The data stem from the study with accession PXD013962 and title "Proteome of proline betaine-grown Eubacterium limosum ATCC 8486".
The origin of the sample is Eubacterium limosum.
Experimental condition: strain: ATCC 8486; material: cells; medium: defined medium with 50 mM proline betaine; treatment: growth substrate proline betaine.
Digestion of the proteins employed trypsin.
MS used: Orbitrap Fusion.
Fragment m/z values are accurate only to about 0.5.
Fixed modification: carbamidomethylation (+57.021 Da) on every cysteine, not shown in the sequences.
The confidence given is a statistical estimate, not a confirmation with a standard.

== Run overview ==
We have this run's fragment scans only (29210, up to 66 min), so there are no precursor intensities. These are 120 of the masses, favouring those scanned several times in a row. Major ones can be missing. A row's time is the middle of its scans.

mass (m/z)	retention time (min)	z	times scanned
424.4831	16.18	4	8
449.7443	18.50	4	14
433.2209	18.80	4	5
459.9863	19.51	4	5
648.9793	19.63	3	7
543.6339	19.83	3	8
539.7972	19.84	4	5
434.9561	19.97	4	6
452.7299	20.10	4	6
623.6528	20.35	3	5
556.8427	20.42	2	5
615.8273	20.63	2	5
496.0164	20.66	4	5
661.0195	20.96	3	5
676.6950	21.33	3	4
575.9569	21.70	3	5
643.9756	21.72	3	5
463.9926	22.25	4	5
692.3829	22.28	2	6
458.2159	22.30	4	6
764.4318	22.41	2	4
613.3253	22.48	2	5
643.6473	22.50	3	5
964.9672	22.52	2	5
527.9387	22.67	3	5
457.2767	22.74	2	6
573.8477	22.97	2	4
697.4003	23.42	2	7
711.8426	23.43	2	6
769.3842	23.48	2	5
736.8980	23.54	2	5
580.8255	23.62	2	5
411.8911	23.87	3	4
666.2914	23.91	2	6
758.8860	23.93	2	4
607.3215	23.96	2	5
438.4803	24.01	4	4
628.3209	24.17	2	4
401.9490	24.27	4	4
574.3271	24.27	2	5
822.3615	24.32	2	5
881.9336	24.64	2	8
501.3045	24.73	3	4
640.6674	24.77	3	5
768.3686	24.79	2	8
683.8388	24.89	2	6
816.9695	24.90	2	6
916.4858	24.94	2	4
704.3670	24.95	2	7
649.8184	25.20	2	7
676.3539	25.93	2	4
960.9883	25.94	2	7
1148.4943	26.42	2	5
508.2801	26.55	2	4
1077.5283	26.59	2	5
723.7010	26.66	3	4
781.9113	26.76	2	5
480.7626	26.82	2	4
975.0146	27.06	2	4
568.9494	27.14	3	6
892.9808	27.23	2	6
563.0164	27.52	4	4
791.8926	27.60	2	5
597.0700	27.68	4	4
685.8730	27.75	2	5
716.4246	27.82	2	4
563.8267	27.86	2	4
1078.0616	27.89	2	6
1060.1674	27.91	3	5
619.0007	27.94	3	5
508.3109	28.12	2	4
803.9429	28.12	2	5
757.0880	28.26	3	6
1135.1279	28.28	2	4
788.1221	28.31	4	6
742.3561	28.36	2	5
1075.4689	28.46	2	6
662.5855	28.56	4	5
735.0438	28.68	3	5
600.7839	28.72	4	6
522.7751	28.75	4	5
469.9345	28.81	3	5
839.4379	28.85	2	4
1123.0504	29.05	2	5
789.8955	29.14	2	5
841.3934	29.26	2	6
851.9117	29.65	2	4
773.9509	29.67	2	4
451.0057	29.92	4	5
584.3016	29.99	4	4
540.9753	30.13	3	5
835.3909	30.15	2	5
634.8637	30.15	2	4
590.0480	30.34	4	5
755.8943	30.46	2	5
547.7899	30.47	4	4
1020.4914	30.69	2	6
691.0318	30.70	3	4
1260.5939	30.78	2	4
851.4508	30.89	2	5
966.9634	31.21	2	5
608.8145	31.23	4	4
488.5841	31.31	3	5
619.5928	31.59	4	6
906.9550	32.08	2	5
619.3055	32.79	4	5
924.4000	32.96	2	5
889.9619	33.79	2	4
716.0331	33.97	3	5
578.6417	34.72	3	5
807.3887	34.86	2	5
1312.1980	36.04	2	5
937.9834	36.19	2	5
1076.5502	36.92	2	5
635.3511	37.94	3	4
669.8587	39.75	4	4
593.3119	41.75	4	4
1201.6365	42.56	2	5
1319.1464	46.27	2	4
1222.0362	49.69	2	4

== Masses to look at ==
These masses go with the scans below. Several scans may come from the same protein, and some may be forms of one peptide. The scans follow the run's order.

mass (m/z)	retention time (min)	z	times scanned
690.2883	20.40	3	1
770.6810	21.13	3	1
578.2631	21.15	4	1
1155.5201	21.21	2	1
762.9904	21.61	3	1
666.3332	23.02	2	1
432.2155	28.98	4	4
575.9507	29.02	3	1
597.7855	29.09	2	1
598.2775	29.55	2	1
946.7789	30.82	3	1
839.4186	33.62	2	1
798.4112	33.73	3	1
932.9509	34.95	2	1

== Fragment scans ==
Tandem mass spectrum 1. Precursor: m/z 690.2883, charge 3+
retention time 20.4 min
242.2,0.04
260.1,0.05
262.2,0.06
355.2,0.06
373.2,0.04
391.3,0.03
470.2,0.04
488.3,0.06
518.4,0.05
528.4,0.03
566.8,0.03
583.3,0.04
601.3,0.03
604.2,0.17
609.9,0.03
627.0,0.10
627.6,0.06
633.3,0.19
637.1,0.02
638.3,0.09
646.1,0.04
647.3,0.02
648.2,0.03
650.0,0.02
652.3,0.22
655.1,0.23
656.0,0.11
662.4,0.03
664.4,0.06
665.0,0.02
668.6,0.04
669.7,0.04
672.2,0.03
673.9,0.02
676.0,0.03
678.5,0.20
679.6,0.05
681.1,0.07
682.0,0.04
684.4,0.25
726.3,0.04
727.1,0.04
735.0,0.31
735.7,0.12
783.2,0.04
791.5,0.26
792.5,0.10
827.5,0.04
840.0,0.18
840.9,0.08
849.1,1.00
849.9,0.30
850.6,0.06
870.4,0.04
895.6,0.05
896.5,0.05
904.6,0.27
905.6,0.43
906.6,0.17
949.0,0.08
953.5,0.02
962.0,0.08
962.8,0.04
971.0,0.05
What each peak is: 262.2 -> y2 +DK, 391.3 -> y3 +E, 827.5 -> y7, 655.1 -> y12^2, 735.0 -> y13^2 +C, 791.5 -> y14^2 +I, 849.1 -> y15^2 +D, 905.6 -> y16^2 +I, 604.2 -> y16^3, 949.0 -> y17^2 +S, 633.3 -> y17^3, 652.3 -> y18^3 +G, 260.1 -> b3 +DGS, 601.3 -> b6 +IDI, 904.6 -> b17^2, 962.0 -> b18^2 +D, 470.2 -> b5-H2O, 583.3 -> b6-H2O, 840.0 -> b16^2 or y15-H2O^2, 684.4 -> precursor-H2O^3
Candidate sequences:
#1 DGSIDICGTDHAPHSDEDK | 0.99
Source protein: Dihydroorotase (B2M23_05795, A0AAC9W2K9)

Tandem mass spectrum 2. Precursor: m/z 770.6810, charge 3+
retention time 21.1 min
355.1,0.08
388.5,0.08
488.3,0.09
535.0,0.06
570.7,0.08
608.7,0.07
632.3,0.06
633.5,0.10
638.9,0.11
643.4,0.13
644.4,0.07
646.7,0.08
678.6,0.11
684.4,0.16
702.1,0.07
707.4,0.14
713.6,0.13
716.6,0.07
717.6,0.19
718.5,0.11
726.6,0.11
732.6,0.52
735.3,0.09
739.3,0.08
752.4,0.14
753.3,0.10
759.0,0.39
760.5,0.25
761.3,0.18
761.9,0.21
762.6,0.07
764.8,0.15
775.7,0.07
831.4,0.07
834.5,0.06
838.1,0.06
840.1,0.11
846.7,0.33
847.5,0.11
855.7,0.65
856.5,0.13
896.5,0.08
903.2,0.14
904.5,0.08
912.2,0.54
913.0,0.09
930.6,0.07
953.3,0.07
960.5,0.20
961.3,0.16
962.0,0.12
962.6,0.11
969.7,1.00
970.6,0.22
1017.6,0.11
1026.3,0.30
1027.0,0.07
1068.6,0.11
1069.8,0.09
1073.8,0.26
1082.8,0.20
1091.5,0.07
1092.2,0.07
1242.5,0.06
Relative to scan 1, this peptide measures about 241.18 Da heavier. Shared peaks include that scan's b17^2 and b18^2. Shifted by that mass, divided by the ion's charge: scan 1's y3 to 632.3 (y5 here), y7 to 1068.6 (y9 here), y12^2 to 775.7 (y14^2 here), y13^2 to 855.7 (y15^2 here), y14^2 to 912.2 (y16^2 here).
What each peak is: 388.5 -> y3 +KLK, 632.3 -> y5 +ED, 834.5 -> y7 +SD, 1068.6 -> y9 +PH, 535.0 -> y9^2, 638.9 -> y11^2 +HA, 775.7 -> y14^2 +GTD, 855.7 -> y15^2 +C, 912.2 -> y16^2 +I, 969.7 -> y17^2 +D, 1069.8 -> y19^2 +SI, 713.6 -> y19^3, 732.6 -> y20^3 +G, 488.3 -> b5, 1242.5 -> b12, 739.3 -> b14^2 +PH, 840.1 -> b16^2 +SD, 904.5 -> b17^2 +E, 962.0 -> b18^2 +D, 1082.8 -> b20^2 +KL, 355.1 -> b4-H2O, 684.4 -> b19^3 or y18^3, 1026.3 -> y18^2 or b19^2, 764.8 -> precursor-H2O^3
Candidate sequences:
#1 DGSIDICGTDHAPHSDEDKLK | 0.99
Source protein: Dihydroorotase (B2M23_05795, A0AAC9W2K9)

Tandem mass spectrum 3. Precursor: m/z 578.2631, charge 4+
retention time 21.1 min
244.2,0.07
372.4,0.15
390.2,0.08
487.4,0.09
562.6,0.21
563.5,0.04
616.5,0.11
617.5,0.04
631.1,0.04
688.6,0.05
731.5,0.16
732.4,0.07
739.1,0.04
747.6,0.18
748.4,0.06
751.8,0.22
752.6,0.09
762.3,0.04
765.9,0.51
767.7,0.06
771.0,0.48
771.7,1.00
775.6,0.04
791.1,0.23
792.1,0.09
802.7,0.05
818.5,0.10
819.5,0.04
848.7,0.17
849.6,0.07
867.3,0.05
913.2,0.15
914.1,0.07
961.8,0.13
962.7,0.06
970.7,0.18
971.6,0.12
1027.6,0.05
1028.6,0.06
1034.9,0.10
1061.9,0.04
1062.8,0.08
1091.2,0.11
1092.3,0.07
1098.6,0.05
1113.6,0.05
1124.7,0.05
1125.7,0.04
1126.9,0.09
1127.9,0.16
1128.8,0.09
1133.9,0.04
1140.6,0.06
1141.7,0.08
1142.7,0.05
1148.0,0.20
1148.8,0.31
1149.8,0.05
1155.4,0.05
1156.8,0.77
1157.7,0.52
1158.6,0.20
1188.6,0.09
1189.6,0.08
What each peak is: 747.6 -> y6, 775.6 -> y14^2, 818.5 -> b8, 739.1 -> b14^2, 748.4 -> y6 M+1, 819.5 -> b8 M+1
Candidate sequences:
#1 DGSIDICGTDHAPHSDEDKLK | 0.90
Source protein: Dihydroorotase (B2M23_05795, A0AAC9W2K9)

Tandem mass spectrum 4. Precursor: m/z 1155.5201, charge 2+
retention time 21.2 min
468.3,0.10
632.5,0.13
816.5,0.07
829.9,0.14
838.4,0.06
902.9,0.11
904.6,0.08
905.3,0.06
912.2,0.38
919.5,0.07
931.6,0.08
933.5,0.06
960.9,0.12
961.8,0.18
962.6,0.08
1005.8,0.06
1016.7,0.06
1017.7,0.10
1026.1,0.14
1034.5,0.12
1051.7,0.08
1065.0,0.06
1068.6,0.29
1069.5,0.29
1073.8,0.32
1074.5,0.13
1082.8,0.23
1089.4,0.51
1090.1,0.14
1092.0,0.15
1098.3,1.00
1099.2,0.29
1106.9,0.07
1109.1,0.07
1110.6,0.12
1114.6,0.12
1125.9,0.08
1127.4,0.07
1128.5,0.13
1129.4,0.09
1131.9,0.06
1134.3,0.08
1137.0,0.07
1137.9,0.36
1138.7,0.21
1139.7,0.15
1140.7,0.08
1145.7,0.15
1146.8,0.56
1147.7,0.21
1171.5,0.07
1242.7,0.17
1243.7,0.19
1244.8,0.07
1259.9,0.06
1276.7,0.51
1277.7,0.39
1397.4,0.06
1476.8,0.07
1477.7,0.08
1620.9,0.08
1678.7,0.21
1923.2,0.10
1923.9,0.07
Same neutral mass as scan 2, in a different charge state and at about the same time. The peaks in common include that scan's b12, b17^2, b20^2, y5, y9 and y16^2.
What each peak is: 632.5 -> y5, 1068.6 -> y9, 1139.7 -> y10 +A, 1276.7 -> y11 +H, 912.2 -> y16^2, 1098.3 -> y20^2, 919.5 -> b9, 1034.5 -> b10 +D, 1171.5 -> b11 +H, 1242.7 -> b12 +A, 1476.8 -> b14 +PH, 1678.7 -> b16 +SD, 904.6 -> b17^2 +E, 1082.8 -> b20^2 +DKL, 816.5 -> y7-H2O, 1051.7 -> y9-NH3, 1026.1 -> y18^2 or b19^2, 1146.8 -> precursor-H2O^2, 1140.7 -> y10 M+1, 1277.7 -> y11 M+1
Candidate sequences:
#1 DGSIDICGTDHAPHSDEDKLK | 0.99
Source protein: Dihydroorotase (B2M23_05795, A0AAC9W2K9)

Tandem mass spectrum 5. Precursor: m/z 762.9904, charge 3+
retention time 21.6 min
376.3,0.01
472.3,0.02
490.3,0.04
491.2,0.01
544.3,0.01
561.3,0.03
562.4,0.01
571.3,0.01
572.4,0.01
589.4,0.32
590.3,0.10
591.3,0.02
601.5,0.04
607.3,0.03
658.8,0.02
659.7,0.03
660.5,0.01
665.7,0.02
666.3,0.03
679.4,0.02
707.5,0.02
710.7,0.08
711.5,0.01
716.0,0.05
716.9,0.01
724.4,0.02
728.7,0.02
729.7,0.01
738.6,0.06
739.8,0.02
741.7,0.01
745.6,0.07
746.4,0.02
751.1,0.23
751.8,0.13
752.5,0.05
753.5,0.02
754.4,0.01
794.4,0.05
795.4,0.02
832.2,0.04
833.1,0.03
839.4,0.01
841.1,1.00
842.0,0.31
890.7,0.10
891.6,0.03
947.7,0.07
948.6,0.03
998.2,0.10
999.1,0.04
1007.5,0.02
What each peak is: 679.4 -> y6, 794.4 -> y7 +D, 601.5 -> y11^2, 658.8 -> y12^2 +D, 716.0 -> y13^2 +N, 841.1 -> y15^2 +YS, 890.7 -> y16^2 +V, 998.2 -> y18^2 +TN, 607.3 -> b5, 751.1 -> y14-NH3^2, 490.3 -> b4-H2O, 589.4 -> b5-H2O, 491.2 -> b4-H2O M+1, 590.3 -> b5-H2O M+1, 795.4 -> y7 M+1
Candidate sequences:
#1 EYTNVYSNDGHNVDNEGTMK | 0.99
Source protein: Dihydroorotase (B2M23_05795, A0AAC9W2K9)

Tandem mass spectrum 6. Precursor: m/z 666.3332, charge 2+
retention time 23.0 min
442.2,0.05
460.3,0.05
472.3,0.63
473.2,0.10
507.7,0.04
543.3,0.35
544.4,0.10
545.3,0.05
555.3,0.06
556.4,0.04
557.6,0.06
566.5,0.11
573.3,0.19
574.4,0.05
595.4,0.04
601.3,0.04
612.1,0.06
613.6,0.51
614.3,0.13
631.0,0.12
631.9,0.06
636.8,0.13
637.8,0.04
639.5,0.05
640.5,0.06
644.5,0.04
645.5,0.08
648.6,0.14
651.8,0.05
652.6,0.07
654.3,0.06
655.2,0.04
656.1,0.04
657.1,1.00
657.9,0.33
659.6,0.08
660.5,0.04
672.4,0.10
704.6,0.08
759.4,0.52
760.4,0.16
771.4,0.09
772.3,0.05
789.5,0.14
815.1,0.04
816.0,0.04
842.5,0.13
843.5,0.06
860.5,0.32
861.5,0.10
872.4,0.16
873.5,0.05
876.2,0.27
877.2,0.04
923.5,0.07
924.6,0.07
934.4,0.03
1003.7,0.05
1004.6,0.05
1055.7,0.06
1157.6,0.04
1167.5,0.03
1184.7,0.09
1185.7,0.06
What each peak is: 472.3 -> y4, 543.3 -> y5 +A, 672.4 -> y6 +E, 759.4 -> y7 +S, 872.4 -> y8 +L, 566.5 -> y10^2 +QM, 460.3 -> b4, 573.3 -> b5 +L, 789.5 -> b7 +SE, 860.5 -> b8 +A, 1157.6 -> b11 +PAE, 654.3 -> y6-H2O, 442.2 -> b4-H2O, 555.3 -> b5-H2O, 771.4 -> b7-H2O, 842.5 -> b8-H2O, 657.1 -> precursor-H2O^2, 473.2 -> y4 M+1, 544.4 -> y5 M+1, 574.4 -> b5 M+1, 760.4 -> y7 M+1, 861.5 -> b8 M+1, 873.5 -> y8 M+1
Candidate sequences:
#1 LSQMLSEAPAER | 0.99
Source protein: Dihydroorotase (B2M23_05795, A0AAC9W2K9)

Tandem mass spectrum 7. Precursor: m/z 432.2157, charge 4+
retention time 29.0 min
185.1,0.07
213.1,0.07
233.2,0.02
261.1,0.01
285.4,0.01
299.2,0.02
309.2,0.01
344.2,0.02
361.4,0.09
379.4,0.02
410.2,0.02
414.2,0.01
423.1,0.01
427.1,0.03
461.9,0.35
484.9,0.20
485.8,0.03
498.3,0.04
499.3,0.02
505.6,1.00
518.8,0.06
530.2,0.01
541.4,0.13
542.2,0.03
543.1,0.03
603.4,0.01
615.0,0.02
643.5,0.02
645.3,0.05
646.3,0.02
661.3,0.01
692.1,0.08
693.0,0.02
What each peak is: 484.9 -> y7^2, 541.4 -> y8^2 +I, 361.4 -> y8^3, 615.0 -> y9^2 +F, 692.1 -> y11^2 +PG, 461.9 -> y11^3, 505.6 -> y12^3 +M, 543.1 -> y13^3 +L, 213.1 -> b2 +VL, 498.3 -> b5 +MPG, 645.3 -> b6 +F, 185.1 -> a2, 499.3 -> b5 M+1, 646.3 -> b6 M+1
Candidate sequences:
#1 VLMPGFIDMHCHLR | 0.99
Source protein: Dihydroorotase (B2M23_05795, A0AAC9W2K9)

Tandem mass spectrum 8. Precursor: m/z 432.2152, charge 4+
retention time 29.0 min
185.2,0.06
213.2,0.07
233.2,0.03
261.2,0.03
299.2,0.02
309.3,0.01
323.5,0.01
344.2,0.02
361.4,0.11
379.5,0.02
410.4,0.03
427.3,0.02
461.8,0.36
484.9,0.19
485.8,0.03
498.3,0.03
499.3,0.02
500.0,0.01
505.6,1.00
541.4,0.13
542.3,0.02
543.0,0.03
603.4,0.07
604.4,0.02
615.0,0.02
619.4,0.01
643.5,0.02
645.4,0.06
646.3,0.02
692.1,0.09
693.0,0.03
The same precursor as scan 7 and at about the same time. Shared peaks include scan 7's b6, y7^2, y8^2, y8^3, y9^2, y11^2, y11^3 and y12^3.
What each peak is: 484.9 -> y7^2, 541.4 -> y8^2 +I, 361.4 -> y8^3, 615.0 -> y9^2 +F, 410.4 -> y9^3, 692.1 -> y11^2 +PG, 461.8 -> y11^3, 505.6 -> y12^3 +M, 213.2 -> b2 +VL, 498.3 -> b5 +MPG, 645.4 -> b6 +F, 185.2 -> a2, 646.3 -> b6 M+1
Candidate sequences:
#1 VLMPGFIDMHCHLR | 0.99
Source protein: Dihydroorotase (B2M23_05795, A0AAC9W2K9)

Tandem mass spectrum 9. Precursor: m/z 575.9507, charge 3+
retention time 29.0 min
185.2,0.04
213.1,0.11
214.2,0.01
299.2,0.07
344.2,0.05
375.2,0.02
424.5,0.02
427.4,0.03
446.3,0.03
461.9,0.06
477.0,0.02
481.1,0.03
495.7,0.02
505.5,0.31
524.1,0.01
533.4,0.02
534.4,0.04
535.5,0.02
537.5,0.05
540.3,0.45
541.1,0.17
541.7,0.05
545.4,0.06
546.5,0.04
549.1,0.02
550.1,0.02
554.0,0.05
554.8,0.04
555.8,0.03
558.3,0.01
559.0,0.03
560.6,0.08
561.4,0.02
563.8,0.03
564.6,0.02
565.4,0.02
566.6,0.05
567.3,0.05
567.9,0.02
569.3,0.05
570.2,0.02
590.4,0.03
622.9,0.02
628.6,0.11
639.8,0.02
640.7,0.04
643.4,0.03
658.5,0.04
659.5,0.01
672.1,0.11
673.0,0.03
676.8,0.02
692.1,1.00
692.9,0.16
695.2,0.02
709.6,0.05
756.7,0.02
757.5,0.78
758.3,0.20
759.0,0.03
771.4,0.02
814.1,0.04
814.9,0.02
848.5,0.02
The same neutral mass as scan 8, at another charge and at about the same time. Recurring here: scan 8's b2, y8^2, y11^2 and y12^3.
What each peak is: 541.1 -> y8^2, 643.4 -> y10^2 +GF, 692.1 -> y11^2 +P, 757.5 -> y12^2 +M, 505.5 -> y12^3, 814.1 -> y13^2 +L, 213.1 -> b2 +VL, 344.2 -> b3 +M, 758.3 -> b7, 567.3 -> y4-H2O
Candidate sequences:
#1 VLMPGFIDMHCHLR | 0.99
Source protein: Dihydroorotase (B2M23_05795, A0AAC9W2K9)

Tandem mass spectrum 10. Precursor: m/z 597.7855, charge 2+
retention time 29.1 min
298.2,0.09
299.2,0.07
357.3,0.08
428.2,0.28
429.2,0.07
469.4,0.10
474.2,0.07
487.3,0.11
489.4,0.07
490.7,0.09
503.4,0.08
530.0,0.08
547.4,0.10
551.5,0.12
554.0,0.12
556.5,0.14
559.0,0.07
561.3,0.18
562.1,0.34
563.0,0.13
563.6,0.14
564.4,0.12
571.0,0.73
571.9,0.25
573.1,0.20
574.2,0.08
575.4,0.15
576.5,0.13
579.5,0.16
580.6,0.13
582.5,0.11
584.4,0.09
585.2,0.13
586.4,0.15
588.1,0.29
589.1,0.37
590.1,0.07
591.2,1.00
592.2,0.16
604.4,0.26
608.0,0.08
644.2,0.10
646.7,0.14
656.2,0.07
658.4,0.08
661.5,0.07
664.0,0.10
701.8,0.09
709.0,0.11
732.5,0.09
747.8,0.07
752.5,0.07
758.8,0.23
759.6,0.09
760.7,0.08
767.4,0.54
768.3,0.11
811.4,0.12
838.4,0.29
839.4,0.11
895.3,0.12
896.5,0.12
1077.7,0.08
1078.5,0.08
What each peak is: 489.4 -> y5, 604.4 -> y6 +D, 767.4 -> y7 +Y, 838.4 -> y8 +A, 428.2 -> b5, 591.2 -> b6 +Y, 357.3 -> b4 or y4-H2O, 589.1 -> precursor-H2O^2, 429.2 -> b5 M+1, 592.2 -> b6 M+1, 768.3 -> y7 M+1, 839.4 -> y8 M+1
Candidate sequences:
#1 GGEIAYDNGSLV | 0.90
Source protein: Dihydroorotase (B2M23_05795, A0AAC9W2K9)

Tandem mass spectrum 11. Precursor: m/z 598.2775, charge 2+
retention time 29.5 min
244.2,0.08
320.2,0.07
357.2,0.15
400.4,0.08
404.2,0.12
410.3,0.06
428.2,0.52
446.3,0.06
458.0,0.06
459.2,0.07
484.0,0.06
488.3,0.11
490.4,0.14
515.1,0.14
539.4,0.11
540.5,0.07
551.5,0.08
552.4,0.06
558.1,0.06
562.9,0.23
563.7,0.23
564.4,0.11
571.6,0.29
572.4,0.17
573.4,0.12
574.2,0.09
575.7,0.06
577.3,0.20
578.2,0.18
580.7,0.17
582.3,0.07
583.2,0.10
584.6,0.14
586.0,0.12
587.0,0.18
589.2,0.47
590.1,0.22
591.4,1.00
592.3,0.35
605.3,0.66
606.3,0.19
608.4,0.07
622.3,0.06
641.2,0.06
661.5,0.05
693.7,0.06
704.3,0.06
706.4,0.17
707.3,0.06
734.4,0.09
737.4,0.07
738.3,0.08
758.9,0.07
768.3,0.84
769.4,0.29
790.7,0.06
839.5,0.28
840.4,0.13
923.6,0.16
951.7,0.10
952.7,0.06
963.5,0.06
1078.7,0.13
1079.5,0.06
What each peak is: 490.4 -> y5, 605.3 -> y6 +D, 768.3 -> y7 +Y, 839.5 -> y8 +A, 244.2 -> b3 +GGE, 357.2 -> b4 +I, 428.2 -> b5 +A, 591.4 -> b6 +Y, 706.4 -> b7 +D, 410.3 -> b5-H2O, 589.2 -> precursor-H2O^2, 592.3 -> b6 M+1, 606.3 -> y6 M+1, 707.3 -> b7 M+1, 769.4 -> y7 M+1, 840.4 -> y8 M+1
Candidate sequences:
#1 GGEIAYDN(deam)GSLV | 0.98
Source protein: Dihydroorotase (B2M23_05795, A0AAC9W2K9)

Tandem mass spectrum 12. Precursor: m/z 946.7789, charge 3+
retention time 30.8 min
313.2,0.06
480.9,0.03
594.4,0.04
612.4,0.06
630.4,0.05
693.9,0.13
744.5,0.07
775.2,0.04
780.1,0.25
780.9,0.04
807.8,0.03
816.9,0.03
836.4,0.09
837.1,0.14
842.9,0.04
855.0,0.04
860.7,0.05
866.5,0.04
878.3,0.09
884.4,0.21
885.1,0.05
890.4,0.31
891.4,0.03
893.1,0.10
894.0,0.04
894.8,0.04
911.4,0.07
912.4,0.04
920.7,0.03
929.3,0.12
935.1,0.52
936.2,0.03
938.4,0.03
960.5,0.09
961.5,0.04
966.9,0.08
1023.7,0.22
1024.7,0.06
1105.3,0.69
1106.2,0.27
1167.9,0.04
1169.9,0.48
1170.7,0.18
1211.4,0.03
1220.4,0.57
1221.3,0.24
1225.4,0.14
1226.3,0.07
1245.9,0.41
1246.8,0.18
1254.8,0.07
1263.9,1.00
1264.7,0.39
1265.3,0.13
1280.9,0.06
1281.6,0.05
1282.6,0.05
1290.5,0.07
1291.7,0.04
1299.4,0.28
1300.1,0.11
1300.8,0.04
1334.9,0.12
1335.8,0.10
What each peak is: 960.5 -> y8, 480.9 -> y8^2, 693.9 -> y11^2 +HCE, 744.5 -> y12^2 +T, 780.1 -> y13^2 +A, 836.4 -> y14^2 +L, 893.1 -> y15^2 +I, 1023.7 -> y17^2 +NF, 1105.3 -> y18^2 +Y, 1169.9 -> y19^2 +E, 1220.4 -> y20^2 +T, 1263.9 -> y21^2 +S, 1299.4 -> y22^2 +A, 1334.9 -> y23^2 +A, 313.2 -> b4, 630.4 -> b7 +STE, 612.4 -> b7-H2O, 890.4 -> y23^3 or b9-NH3, 961.5 -> y8 M+1
Candidate sequences:
#1 GLAASTEYNFILATHCEPETETVER | 0.99
Source protein: Dihydroorotase (B2M23_05795, A0AAC9W2K9)

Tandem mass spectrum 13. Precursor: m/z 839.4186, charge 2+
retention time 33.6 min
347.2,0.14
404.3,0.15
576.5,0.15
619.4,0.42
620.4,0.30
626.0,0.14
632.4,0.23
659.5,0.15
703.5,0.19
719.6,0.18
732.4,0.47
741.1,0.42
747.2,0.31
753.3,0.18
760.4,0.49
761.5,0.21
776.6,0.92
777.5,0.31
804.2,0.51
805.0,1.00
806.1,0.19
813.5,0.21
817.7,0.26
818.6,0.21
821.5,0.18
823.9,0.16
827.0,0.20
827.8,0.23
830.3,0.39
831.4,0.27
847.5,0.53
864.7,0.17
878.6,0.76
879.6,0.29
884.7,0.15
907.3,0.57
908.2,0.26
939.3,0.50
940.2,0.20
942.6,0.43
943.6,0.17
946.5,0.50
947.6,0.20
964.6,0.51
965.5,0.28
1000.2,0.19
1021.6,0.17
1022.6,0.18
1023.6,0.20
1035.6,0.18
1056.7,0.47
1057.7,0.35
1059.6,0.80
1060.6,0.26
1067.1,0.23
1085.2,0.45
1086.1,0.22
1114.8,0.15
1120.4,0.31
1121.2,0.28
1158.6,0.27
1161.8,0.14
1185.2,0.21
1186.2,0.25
What each peak is: 847.5 -> y7, 946.5 -> y8 +V, 1059.6 -> y9 +L, 1158.6 -> y10 +V, 813.5 -> b8-H2O, 619.4 -> y5 or b6, 732.4 -> y6 or b7, 830.3 -> precursor-H2O^2, 947.6 -> y8 M+1, 1060.6 -> y9 M+1
Candidate sequences:
#1 YAGDLVLVDLDAEER | 0.90
Source protein: Dihydroorotase (B2M23_05795, A0AAC9W2K9)

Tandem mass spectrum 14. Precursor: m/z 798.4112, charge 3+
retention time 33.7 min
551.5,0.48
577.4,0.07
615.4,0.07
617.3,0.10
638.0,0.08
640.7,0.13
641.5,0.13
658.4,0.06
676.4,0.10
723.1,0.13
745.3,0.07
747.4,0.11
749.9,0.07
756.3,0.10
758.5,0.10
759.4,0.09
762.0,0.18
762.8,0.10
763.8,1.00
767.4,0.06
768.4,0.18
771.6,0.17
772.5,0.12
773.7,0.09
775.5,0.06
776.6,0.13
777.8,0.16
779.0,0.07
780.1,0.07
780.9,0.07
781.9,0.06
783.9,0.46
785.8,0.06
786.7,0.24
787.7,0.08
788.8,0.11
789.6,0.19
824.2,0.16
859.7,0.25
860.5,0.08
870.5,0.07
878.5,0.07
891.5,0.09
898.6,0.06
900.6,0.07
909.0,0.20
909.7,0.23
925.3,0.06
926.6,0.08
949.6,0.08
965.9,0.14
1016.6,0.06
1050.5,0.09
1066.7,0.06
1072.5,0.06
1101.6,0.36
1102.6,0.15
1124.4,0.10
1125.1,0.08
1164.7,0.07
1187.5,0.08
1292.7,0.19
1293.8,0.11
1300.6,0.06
What each peak is: 891.5 -> y8, 1101.6 -> y10 +PI, 551.5 -> y10^2, 615.4 -> y11^2 +K, 723.1 -> y13^2 +NT, 758.5 -> y14^2 +A, 824.2 -> y15^2 +M, 859.7 -> y16^2 +A, 909.0 -> y17^2 +V, 965.9 -> y18^2 +L, 1066.7 -> y20^2 +TT, 577.4 -> b6, 676.4 -> b7 +V, 747.4 -> b8 +A, 878.5 -> b9 +M, 949.6 -> b10 +A, 1164.7 -> b12 +NT, 1292.7 -> b13 +K, 1124.4 -> b22^2, 658.4 -> b7-H2O, 860.5 -> b9-H2O, 1102.6 -> y10 M+1, 1293.8 -> b13 M+1
Candidate sequences:
#1 GGFTTLVAMANTKPIMDNAEALK | 0.98
Source protein: Dihydroorotase (B2M23_05795, A0AAC9W2K9)

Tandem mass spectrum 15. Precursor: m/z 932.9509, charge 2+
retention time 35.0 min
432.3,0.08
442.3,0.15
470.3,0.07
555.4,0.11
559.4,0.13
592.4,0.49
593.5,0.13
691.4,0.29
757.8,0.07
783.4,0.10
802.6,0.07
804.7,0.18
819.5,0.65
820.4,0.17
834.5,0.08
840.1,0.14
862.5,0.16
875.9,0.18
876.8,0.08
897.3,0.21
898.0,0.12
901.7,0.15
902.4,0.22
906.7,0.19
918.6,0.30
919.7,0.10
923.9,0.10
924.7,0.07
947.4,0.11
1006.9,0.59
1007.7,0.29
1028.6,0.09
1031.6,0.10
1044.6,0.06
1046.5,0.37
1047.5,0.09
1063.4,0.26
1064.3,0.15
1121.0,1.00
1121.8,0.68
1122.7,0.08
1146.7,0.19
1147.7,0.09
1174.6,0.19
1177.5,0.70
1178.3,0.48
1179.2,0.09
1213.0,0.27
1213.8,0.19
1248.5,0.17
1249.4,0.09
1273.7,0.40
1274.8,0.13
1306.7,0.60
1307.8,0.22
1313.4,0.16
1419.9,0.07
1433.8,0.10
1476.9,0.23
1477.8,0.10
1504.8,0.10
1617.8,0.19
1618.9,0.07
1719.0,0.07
What each peak is: 432.3 -> y4, 592.4 -> y5 +C, 691.4 -> y6 +V, 819.5 -> y7 +Q, 918.6 -> y8 +V, 1031.6 -> y9 +L, 1146.7 -> y10 +D, 1306.7 -> y11 +C, 1419.9 -> y12 +L, 1476.9 -> y13 +G, 804.7 -> y14^2 +M, 840.1 -> y15^2 +A, 559.4 -> b6, 947.4 -> b9 +CDL, 1046.5 -> b10 +V, 1174.6 -> b11 +Q, 1273.7 -> b12 +V, 1433.8 -> b13 +C, 1504.8 -> b14 +A, 1617.8 -> b15 +L, 1719.0 -> b16 +T, 802.6 -> y7-NH3, 923.9 -> precursor-H2O^2, 593.5 -> y5 M+1, 820.4 -> y7 M+1, 919.7 -> y8 M+1, 1047.5 -> b10 M+1, 1147.7 -> y10 M+1, 1274.8 -> b12 M+1, 1307.8 -> y11 M+1, 1477.8 -> y13 M+1, 1618.9 -> b15 M+1
Candidate sequences:
#1 ADAMGLCDLVQVCALTK | 0.99
Source protein: Dihydroorotase (B2M23_05795, A0AAC9W2K9)

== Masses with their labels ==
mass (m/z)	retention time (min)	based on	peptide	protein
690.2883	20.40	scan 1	DGSIDICGTDHAPHSDEDK	Dihydroorotase (A0AAC9W2K9)
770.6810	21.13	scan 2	DGSIDICGTDHAPHSDEDKLK	Dihydroorotase (A0AAC9W2K9)
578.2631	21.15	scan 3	DGSIDICGTDHAPHSDEDKLK	Dihydroorotase (A0AAC9W2K9)
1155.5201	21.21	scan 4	DGSIDICGTDHAPHSDEDKLK	Dihydroorotase (A0AAC9W2K9)
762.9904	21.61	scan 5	EYTNVYSNDGHNVDNEGTMK	Dihydroorotase (A0AAC9W2K9)
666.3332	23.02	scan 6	LSQMLSEAPAER	Dihydroorotase (A0AAC9W2K9)
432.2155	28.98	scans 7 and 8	VLMPGFIDMHCHLR	Dihydroorotase (A0AAC9W2K9)
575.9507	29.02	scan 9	VLMPGFIDMHCHLR	Dihydroorotase (A0AAC9W2K9)
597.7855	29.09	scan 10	GGEIAYDNGSLV	Dihydroorotase (A0AAC9W2K9)
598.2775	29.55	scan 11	GGEIAYDN(deam)GSLV	Dihydroorotase (A0AAC9W2K9)
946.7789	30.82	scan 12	GLAASTEYNFILATHCEPETETVER	Dihydroorotase (A0AAC9W2K9)
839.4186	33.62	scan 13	YAGDLVLVDLDAEER	Dihydroorotase (A0AAC9W2K9)
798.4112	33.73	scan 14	GGFTTLVAMANTKPIMDNAEALK	Dihydroorotase (A0AAC9W2K9)
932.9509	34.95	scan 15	ADAMGLCDLVQVCALTK	Dihydroorotase (A0AAC9W2K9)

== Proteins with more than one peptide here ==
- Scans 1, 2, 3, 4, 5, 6, 7, 8, 9, 10, 11, 12, 13, 14 and 15: 10 peptides of Dihydroorotase (B2M23_05795, A0AAC9W2K9). These scans cover residues 53-66, 86-108, 114-130, 145-164, 166-190, 263-283, 312-323, 335-349 and 379-390 of its 390 residues.